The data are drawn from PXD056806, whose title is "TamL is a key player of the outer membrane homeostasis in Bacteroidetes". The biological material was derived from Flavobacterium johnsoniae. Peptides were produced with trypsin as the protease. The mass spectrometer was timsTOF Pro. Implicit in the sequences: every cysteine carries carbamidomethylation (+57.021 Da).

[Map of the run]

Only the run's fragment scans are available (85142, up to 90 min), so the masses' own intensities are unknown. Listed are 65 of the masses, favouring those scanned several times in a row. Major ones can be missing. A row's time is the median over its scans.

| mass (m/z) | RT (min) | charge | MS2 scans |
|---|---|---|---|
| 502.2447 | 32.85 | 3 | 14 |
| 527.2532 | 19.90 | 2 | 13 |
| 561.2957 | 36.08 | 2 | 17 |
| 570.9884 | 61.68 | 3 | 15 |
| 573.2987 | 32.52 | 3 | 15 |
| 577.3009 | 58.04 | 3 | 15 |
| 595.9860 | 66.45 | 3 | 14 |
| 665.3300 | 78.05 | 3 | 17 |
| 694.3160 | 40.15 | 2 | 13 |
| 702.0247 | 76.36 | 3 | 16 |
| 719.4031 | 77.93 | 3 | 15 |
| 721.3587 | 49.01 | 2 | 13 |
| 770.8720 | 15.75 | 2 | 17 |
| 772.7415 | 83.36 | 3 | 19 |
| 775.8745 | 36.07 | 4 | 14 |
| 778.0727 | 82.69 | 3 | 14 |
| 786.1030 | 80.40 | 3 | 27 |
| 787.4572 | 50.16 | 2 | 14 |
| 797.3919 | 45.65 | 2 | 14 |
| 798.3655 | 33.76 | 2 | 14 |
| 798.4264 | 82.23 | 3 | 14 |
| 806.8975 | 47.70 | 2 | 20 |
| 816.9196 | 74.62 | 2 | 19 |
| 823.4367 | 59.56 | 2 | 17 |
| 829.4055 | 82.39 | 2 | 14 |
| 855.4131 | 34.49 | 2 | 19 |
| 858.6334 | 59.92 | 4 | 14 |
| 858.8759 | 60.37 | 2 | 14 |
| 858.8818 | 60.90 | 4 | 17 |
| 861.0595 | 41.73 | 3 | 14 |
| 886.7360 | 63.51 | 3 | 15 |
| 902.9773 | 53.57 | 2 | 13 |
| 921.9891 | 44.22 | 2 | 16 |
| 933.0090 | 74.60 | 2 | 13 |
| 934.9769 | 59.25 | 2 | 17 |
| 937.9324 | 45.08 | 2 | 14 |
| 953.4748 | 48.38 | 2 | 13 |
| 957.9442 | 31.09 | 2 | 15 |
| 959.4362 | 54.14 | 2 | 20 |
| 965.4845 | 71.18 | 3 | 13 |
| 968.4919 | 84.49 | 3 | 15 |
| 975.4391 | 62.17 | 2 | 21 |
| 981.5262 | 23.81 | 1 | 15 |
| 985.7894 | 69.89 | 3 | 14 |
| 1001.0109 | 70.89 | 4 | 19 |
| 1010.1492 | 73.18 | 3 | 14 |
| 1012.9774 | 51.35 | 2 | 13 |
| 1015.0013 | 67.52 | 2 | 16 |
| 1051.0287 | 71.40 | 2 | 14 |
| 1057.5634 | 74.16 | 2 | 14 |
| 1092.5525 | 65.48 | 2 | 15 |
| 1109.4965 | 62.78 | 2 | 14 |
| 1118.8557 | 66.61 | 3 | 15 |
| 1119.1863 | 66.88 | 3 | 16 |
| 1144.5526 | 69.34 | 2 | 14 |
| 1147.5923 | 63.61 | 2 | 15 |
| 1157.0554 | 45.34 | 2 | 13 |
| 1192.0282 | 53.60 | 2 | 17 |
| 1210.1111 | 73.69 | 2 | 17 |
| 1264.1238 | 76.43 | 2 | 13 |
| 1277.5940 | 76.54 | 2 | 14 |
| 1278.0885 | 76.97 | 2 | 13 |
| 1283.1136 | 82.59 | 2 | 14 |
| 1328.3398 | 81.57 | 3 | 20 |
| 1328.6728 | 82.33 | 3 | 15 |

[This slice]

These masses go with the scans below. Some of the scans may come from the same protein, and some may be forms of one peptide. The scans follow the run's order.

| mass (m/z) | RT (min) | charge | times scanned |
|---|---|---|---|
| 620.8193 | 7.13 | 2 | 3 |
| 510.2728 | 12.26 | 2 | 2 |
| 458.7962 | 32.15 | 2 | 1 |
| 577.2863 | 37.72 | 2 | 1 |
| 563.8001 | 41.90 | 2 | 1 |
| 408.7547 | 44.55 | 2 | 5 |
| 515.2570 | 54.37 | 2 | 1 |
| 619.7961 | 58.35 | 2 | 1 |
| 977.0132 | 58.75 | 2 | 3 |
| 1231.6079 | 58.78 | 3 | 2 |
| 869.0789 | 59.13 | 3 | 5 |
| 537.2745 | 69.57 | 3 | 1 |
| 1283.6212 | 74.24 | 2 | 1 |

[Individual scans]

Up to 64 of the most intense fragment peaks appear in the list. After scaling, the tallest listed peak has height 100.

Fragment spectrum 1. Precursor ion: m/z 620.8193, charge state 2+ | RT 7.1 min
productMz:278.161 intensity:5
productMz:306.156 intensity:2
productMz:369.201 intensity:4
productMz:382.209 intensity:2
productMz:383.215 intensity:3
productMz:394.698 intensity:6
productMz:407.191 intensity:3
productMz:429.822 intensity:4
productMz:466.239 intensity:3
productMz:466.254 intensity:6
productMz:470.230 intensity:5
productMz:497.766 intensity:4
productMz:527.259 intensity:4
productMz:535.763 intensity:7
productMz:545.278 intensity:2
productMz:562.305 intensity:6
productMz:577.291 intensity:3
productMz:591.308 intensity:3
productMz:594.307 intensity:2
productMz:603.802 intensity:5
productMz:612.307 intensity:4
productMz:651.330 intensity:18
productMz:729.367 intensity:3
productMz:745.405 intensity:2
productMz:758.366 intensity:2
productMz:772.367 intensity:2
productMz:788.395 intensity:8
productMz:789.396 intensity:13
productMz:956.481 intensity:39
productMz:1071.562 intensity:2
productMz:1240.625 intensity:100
Peptide: GLNPAHGQPGHR [0.65] or GINPAHGQPGHR [0.35]
Source protein: Hypothetical lipoprotein (Fjoh_1339, A5FK94)
Peak labels (top candidate): 306.16: int PAH | 369.20: y3 | 382.21: b4 | 394.70: y7++ | 466.25: y4 | 470.23: y9-NH3++ | 527.26: y10-NH3++ | 535.76: y10++ | 577.29: y5-NH3 | 594.31: y5 | 612.31: precursor-NH3++ | 651.33: y6 | 758.37: b8-NH3 | 788.40: y7 | 956.48: y9 | 1240.63: precursor

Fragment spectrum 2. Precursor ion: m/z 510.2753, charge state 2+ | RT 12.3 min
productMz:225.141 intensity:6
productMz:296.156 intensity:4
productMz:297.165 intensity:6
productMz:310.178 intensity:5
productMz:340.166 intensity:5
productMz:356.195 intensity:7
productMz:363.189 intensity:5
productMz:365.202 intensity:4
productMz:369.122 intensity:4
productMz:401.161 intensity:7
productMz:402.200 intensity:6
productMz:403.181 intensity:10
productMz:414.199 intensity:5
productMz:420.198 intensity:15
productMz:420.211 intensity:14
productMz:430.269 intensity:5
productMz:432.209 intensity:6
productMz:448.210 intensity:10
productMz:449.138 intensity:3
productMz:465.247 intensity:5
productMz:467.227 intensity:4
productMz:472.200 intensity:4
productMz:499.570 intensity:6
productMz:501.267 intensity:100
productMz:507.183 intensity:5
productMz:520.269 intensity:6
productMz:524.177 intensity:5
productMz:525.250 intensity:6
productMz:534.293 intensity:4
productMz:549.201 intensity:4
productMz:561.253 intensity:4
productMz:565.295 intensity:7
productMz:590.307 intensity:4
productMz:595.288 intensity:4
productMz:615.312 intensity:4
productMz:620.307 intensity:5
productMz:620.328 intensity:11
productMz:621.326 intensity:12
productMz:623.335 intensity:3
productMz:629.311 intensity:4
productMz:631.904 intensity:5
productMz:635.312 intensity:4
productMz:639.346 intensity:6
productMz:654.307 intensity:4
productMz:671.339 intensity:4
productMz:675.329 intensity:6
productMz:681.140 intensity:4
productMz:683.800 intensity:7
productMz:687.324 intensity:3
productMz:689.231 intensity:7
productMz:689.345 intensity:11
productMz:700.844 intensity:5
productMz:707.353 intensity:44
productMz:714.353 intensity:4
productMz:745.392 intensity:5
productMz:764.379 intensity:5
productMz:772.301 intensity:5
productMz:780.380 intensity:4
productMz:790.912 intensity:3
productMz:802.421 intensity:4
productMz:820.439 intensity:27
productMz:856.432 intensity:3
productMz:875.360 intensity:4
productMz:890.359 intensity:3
Peptide: QAISTVGSEK [0.99]
Source protein: Anti-sigma-K factor rskA (SAMN05444388_11035, A0A1M6TXM9)
Peak labels: 296.16: b3-NH3 | 363.19: y3 | 402.20: y4-H2O | 403.18: y4-NH3 | 420.21: y4 | 501.27: b5 | 620.33: y6 | 639.35: b7-H2O | 689.35: y7-H2O | 707.35: y7 | 802.42: y8-H2O | 820.44: y8

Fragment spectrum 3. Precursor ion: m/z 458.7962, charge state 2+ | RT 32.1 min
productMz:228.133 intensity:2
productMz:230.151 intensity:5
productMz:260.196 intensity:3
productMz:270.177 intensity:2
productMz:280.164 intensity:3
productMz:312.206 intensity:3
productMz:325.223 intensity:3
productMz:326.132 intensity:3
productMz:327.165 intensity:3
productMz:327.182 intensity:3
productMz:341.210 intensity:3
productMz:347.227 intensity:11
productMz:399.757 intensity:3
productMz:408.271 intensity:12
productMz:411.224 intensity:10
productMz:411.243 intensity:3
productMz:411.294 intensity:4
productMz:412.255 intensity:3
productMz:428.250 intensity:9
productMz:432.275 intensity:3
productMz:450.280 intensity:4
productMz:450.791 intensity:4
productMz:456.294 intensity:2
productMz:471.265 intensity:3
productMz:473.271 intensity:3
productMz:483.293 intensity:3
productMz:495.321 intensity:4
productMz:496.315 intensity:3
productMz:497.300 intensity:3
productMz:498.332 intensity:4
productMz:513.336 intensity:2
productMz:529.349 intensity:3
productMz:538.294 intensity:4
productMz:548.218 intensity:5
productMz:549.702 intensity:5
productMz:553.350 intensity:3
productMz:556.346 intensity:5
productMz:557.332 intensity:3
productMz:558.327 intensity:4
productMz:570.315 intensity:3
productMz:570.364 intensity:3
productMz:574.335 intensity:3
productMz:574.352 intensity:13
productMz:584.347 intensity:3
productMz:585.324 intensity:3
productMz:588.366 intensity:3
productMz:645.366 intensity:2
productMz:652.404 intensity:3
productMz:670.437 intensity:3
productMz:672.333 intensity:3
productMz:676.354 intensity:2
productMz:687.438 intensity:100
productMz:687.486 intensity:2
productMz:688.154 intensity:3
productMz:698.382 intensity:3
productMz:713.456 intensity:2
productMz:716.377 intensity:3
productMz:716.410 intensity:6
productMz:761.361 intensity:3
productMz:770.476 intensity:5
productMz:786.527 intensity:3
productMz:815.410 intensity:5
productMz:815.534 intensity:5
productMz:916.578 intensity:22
Peptide: TKINISLK [0.90]
Source protein: TonB-linked outer membrane protein, SusC/RagA family (SAMN05444388_102529, A0A1M5JH18)
Peak labels: 228.13: int IN | 230.15: b2 | 260.20: y2 | 325.22: b3-H2O | 347.23: y3 | 399.76: y7-NH3++ | 408.27: y7++ | 428.25: int INIS | 450.28: precursor-NH3++ | 556.35: y5-H2O | 557.33: y5-NH3 | 570.36: b5 | 574.35: y5 | 687.44: y6 | 770.48: b7 | 815.53: y7 | 916.58: precursor

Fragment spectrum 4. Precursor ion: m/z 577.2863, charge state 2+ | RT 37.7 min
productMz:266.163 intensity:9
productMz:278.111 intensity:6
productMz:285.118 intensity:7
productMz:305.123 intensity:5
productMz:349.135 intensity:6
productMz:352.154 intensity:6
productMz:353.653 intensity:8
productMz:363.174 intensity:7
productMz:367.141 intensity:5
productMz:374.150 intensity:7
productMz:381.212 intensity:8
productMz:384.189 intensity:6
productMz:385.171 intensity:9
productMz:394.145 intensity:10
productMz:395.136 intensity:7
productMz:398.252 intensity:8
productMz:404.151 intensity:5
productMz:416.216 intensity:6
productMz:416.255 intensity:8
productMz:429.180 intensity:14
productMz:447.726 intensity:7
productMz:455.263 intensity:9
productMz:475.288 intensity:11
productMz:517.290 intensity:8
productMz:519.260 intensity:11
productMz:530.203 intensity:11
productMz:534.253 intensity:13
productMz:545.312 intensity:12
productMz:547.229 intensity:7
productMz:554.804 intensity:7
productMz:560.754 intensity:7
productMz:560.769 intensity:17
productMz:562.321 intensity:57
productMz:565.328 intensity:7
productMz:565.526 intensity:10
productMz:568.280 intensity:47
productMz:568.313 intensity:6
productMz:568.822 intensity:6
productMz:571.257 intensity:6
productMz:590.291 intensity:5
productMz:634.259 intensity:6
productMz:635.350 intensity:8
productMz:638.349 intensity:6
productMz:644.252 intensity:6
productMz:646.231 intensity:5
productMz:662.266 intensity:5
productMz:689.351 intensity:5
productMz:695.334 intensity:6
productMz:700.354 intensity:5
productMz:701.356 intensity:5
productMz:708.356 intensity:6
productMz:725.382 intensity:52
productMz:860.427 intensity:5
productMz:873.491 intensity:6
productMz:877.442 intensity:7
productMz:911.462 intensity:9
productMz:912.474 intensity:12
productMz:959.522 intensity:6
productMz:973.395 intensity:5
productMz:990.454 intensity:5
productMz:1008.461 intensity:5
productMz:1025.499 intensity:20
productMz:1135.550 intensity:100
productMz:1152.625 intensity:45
Peptide: QNWYSTNIK [0.99]
Source protein: TonB-linked outer membrane protein, SusC/RagA family (SAMN05444388_102529, A0A1M5JH18)
Peak labels: 416.22: int STNI | 429.18: b3 | 447.73: y7-NH3++ | 475.29: y4 | 562.32: y5 | 568.28: precursor-H2O++ | 662.27: b5-NH3 | 708.36: y6-NH3 | 725.38: y6 | 911.46: y7 | 1008.46: y8-NH3 | 1025.50: y8

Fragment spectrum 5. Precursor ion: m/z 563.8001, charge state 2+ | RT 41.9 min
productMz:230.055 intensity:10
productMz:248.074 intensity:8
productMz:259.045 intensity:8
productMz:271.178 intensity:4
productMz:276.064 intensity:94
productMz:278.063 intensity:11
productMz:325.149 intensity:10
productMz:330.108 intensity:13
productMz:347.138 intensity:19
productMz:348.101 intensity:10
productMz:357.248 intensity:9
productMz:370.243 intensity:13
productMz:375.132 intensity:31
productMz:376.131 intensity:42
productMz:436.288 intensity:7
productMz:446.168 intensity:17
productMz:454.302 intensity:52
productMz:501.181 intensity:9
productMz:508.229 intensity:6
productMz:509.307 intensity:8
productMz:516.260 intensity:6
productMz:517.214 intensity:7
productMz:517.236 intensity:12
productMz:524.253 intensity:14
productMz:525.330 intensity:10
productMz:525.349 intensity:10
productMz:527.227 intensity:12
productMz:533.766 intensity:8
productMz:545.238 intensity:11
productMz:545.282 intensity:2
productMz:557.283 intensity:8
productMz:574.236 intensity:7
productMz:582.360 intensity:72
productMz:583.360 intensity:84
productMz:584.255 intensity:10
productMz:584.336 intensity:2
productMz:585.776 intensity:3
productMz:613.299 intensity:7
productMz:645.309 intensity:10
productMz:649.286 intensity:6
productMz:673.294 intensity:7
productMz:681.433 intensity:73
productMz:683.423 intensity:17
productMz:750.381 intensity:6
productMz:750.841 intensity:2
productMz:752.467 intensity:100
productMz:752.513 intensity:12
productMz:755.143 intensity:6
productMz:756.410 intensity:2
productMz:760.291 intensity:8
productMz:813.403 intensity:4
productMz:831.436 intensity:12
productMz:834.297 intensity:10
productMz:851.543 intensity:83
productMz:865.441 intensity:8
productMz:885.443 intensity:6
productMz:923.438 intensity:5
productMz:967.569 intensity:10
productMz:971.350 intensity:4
Peptide: CDVAVGAPLPK [0.99]
Source protein: Hypothetical lipoprotein (Fjoh_1339, A5FK94)
Peak labels: 248.07: a2 | 276.06: b2 | 347.14: a3 | 357.25: y3 | 375.13: b3 | 436.29: y4-H2O | 446.17: b4 | 454.30: y4 | 525.35: y5 | 527.23: b5-H2O | 545.24: b5 | 582.36: y6 | 584.26: b6-H2O | 673.29: b7 | 681.43: y7 | 752.47: y8 | 851.54: y9

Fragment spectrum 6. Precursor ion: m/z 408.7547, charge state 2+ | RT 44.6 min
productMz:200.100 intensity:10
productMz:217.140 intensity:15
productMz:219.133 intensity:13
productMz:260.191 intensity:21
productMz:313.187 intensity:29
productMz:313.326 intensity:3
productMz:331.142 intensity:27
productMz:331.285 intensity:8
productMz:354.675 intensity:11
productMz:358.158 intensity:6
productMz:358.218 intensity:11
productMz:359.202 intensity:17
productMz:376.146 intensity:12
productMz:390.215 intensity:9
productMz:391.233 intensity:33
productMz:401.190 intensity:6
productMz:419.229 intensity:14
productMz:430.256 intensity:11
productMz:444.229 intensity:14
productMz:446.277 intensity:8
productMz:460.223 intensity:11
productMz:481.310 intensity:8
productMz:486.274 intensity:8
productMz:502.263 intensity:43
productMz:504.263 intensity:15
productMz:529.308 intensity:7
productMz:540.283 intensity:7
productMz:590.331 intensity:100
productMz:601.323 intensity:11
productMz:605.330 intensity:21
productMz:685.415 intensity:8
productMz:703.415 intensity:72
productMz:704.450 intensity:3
Peptide: unassigned

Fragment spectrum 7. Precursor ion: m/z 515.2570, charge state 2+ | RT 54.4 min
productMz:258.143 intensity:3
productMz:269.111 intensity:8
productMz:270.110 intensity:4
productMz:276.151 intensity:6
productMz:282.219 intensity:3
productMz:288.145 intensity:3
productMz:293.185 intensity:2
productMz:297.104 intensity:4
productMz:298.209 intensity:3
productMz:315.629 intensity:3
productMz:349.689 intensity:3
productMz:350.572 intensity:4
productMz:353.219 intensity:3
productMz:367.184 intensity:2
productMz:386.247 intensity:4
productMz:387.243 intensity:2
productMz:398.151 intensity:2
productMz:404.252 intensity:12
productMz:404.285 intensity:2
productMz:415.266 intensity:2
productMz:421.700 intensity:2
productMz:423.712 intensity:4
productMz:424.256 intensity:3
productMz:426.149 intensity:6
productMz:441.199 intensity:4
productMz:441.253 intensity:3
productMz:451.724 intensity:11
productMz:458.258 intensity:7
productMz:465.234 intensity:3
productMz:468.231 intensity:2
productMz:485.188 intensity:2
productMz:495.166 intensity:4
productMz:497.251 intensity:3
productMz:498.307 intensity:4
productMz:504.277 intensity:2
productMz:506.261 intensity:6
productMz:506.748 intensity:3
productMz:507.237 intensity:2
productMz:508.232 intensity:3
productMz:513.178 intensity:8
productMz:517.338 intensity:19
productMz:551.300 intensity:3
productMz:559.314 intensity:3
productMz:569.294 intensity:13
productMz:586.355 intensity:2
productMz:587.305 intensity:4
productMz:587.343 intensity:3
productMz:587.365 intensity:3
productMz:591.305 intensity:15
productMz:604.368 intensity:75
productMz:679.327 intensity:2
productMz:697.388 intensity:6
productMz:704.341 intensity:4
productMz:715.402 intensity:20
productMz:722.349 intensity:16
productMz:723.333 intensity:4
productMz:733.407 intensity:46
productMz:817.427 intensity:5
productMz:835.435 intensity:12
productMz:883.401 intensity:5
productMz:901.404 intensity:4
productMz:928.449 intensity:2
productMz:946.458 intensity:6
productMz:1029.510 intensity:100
Peptide: unknown

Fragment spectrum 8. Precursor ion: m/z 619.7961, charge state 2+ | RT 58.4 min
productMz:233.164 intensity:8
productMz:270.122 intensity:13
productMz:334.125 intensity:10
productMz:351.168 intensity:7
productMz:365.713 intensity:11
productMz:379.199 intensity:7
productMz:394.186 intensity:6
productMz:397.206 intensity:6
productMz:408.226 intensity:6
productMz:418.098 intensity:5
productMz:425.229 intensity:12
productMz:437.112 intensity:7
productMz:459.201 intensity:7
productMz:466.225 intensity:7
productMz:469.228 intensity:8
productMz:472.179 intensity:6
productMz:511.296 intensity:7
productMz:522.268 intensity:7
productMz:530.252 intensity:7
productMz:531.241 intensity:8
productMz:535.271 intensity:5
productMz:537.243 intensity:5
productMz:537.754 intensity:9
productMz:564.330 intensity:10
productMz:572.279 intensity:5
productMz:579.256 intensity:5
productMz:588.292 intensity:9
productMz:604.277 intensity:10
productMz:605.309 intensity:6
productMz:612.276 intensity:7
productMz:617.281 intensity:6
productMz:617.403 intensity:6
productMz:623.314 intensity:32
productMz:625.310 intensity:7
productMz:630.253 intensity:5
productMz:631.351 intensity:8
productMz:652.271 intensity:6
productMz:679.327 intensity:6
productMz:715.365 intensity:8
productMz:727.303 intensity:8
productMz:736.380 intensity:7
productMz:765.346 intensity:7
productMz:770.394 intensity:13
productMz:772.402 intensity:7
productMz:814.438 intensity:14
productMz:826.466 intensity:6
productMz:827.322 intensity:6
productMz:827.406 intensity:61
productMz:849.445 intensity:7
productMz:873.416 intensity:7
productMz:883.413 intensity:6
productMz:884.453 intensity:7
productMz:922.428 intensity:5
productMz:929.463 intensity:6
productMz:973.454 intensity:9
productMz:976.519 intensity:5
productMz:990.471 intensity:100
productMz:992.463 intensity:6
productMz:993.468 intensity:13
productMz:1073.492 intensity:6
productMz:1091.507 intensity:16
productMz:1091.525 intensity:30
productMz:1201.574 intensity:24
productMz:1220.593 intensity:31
Peptide: FTYGFTNNFK [0.99]
Source protein: TonB-linked outer membrane protein, SusC/RagA family (SAMN05444388_102529, A0A1M5JH18)
Peak labels: 408.23: y3 | 522.27: y4 | 537.75: y9-NH3++ | 605.31: y5-H2O | 623.31: y5 | 770.39: y6 | 827.41: y7 | 973.45: y8-NH3 | 990.47: y8 | 1073.49: y9-H2O | 1091.51: y9

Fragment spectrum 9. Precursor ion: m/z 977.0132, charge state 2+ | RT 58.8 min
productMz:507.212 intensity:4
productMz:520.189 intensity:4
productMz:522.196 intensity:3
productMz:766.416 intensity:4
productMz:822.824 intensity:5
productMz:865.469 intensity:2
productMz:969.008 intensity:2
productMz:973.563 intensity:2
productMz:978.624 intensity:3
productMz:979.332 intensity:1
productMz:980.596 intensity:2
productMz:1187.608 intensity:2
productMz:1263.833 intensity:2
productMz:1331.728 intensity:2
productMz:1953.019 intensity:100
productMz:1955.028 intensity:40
Peptide: STSEDLKEVVVIGYGTQK [0.60]
Source protein: TonB-linked outer membrane protein, SusC/RagA family (SAMN05444388_102529, A0A1M5JH18), if the peptide is right
Peak labels: 520.19: b5 | 766.42: y7 | 865.47: y8 | 1187.61: b11 | 1953.02: precursor

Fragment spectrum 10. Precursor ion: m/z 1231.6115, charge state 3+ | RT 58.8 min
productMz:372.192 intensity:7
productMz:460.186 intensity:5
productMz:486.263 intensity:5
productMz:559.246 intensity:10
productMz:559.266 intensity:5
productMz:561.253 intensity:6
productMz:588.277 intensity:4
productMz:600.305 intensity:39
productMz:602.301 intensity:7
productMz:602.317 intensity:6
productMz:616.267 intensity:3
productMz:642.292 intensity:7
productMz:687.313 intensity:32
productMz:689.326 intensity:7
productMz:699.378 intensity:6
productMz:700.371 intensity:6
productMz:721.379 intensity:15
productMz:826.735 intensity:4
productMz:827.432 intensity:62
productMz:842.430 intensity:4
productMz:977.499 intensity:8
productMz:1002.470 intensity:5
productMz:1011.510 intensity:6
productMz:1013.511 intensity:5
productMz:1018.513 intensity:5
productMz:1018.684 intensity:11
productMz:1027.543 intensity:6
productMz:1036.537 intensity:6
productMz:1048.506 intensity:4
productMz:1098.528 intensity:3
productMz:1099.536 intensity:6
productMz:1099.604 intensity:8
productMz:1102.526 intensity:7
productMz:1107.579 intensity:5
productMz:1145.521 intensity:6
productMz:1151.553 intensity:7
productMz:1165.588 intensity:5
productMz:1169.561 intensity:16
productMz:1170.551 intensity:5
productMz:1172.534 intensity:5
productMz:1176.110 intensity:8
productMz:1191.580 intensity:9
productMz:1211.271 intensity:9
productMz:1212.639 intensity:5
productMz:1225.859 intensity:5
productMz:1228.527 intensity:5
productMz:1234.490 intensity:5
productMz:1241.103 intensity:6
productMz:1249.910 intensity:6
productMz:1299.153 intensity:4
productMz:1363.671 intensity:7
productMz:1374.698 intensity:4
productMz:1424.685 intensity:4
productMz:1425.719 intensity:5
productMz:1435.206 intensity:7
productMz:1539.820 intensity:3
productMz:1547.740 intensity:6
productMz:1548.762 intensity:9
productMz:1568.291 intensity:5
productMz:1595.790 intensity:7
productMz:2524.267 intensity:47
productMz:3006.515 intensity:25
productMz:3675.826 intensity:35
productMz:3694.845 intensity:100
Peptide: CDIAVGAPLNSAPTQQVQTTQAQTGQTVQVNPNQK [0.90]
Source protein: Hypothetical lipoprotein (Fjoh_1339, A5FK94)
Peak labels: 372.19: y3-NH3 | 460.19: b4 | 486.26: y4 | 559.25: b5 | 588.28: a6 | 600.31: y5 | 616.27: b6 | 687.31: b7 | 699.38: y6 | 721.38: y13++ | 827.43: y7 | 977.50: y18-NH3++ | 1011.51: b10 | 1027.54: y9 | 1098.53: b11 | 1151.55: b12-H2O | 1169.56: b12 | 1212.64: y11 | 1424.69: y13-NH3 | 2524.27: y23 | 3006.52: y28

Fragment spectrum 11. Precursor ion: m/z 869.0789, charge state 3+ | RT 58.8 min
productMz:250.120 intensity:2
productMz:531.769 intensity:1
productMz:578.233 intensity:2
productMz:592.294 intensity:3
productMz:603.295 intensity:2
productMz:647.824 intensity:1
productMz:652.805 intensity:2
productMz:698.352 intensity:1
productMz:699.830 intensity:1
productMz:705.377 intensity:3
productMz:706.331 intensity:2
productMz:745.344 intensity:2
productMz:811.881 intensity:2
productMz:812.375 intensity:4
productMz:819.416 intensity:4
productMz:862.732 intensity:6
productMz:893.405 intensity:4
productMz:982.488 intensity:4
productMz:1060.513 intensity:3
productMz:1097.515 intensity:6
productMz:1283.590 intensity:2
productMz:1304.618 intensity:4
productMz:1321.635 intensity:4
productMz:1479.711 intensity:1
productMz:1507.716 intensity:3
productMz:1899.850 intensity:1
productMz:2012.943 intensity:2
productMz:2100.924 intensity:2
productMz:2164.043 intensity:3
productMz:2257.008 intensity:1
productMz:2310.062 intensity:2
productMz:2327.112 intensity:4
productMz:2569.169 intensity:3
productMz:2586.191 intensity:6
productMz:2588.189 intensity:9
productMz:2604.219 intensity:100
Peptide: unknown
A peptide near this m/z would explain some peaks: NYYHKPVASFNWDYNINETTK/3 at m/z 868.74, with 578.23: b4 | 592.29: y5 | 705.38: y6 | 706.33: b5 | 819.42: y7 | 982.49: y8 | 1097.52: y9 | 1283.59: y10 | 1321.64: b11 | 1507.72: b12 | 1899.85: b15 | 2164.04: y18 | 2327.11: y19

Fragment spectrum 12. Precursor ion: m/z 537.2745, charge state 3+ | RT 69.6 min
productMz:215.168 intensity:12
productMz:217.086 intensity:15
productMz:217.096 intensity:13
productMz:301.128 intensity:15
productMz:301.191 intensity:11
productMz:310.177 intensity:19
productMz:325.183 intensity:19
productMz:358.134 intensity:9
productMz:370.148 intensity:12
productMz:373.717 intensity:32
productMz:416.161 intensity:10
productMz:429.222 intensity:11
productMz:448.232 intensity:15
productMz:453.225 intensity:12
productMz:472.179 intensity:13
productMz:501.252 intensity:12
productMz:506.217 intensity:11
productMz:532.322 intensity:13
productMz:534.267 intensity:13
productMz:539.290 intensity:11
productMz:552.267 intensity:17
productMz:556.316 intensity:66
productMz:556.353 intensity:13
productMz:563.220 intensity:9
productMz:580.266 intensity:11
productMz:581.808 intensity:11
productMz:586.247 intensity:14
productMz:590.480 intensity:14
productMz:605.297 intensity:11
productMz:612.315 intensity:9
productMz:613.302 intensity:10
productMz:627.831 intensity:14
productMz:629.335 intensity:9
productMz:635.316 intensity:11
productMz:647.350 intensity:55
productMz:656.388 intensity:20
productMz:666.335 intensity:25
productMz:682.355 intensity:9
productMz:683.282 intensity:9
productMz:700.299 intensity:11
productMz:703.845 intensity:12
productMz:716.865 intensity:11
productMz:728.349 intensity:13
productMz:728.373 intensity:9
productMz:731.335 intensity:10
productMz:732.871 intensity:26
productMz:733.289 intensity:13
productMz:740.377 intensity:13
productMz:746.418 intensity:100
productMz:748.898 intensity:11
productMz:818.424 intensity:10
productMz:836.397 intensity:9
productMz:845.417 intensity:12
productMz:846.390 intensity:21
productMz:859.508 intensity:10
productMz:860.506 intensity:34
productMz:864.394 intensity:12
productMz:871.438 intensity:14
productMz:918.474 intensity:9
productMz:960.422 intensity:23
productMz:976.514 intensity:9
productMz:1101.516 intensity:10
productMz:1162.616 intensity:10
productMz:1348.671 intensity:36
Peptide: FNWDTSLVISHYK [0.99]
Source protein: TonB-linked outer membrane protein, SusC/RagA family (SAMN05444388_102529, A0A1M5JH18)
Peak labels: 310.18: y2 | 373.72: y6++ | 429.22: y3-H2O | 534.27: y4 | 563.22: b4 | 581.81: y10++ | 629.34: y5-H2O | 647.35: y5 | 666.34: y11-NH3++ | 733.29: b6-H2O | 746.42: y6 | 836.40: a7 | 846.39: b7-H2O | 859.51: y7 | 864.39: b7 | 1162.62: y10 | 1348.67: y11

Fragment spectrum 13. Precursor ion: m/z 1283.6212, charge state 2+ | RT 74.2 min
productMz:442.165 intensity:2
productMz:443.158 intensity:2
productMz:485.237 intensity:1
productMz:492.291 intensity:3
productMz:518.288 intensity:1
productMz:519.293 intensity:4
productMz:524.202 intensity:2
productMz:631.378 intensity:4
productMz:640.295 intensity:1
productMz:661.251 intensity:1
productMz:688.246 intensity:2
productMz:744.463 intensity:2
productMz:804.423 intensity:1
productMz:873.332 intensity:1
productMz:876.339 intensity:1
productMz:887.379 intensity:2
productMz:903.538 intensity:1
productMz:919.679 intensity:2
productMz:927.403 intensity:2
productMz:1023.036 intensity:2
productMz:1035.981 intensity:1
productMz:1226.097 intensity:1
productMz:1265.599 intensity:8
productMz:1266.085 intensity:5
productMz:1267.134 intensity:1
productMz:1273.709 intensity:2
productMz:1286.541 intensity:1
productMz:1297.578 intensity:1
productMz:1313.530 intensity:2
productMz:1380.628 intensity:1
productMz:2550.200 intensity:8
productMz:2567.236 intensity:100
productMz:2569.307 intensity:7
Peptide: DGTSYYLSGSYLNNEGTIINSGLK [0.90]
Source protein: TonB-linked outer membrane protein, SusC/RagA family (SAMN05444388_102529, A0A1M5JH18)
Peak labels: 518.29: y5 | 524.20: b5 | 631.38: y6 | 744.46: y7 | 887.38: b8 | 1226.10: y23++

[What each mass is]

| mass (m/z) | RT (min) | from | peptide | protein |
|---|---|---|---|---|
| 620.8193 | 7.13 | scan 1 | GLNPAHGQPGHR (I or L uncertain) | Hypothetical lipoprotein (A5FK94) |
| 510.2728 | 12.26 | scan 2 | QAISTVGSEK | Anti-sigma-K factor rskA (A0A1M6TXM9) |
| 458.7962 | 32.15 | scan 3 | TKINISLK | TonB-linked outer membrane protein, SusC/RagA family (A0A1M5JH18) |
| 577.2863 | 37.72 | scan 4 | QNWYSTNIK | TonB-linked outer membrane protein, SusC/RagA family (A0A1M5JH18) |
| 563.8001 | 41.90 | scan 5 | CDVAVGAPLPK | Hypothetical lipoprotein (A5FK94) |
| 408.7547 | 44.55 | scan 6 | unlabelled | - |
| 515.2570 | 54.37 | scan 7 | unlabelled | - |
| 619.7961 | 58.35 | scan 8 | FTYGFTNNFK | TonB-linked outer membrane protein, SusC/RagA family (A0A1M5JH18) |
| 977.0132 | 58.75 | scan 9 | STSEDLKEVVVIGYGTQK (uncertain) | TonB-linked outer membrane protein, SusC/RagA family (A0A1M5JH18), if the peptide is right |
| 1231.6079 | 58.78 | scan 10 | CDIAVGAPLNSAPTQQVQTTQAQTGQTVQVNPNQK | Hypothetical lipoprotein (A5FK94) |
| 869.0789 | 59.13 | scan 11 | unlabelled | - |
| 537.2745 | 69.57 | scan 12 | FNWDTSLVISHYK | TonB-linked outer membrane protein, SusC/RagA family (A0A1M5JH18) |
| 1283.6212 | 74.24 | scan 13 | DGTSYYLSGSYLNNEGTIINSGLK | TonB-linked outer membrane protein, SusC/RagA family (A0A1M5JH18) |

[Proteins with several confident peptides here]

- Scans 1, 5 and 10: 3 peptides of Hypothetical lipoprotein (Fjoh_1339, A5FK94). These scans cover residues 70-116 and 211-221 of its 222 residues.
- Scans 3, 4, 8, 12 and 13: 5 peptides of TonB-linked outer membrane protein, SusC/RagA family (SAMN05444388_102529, A0A1M5JH18). These scans cover residues 95-102, 349-372, 516-524, 781-793 and 895-904 of its 1059 residues. Scan 9 may belong here too.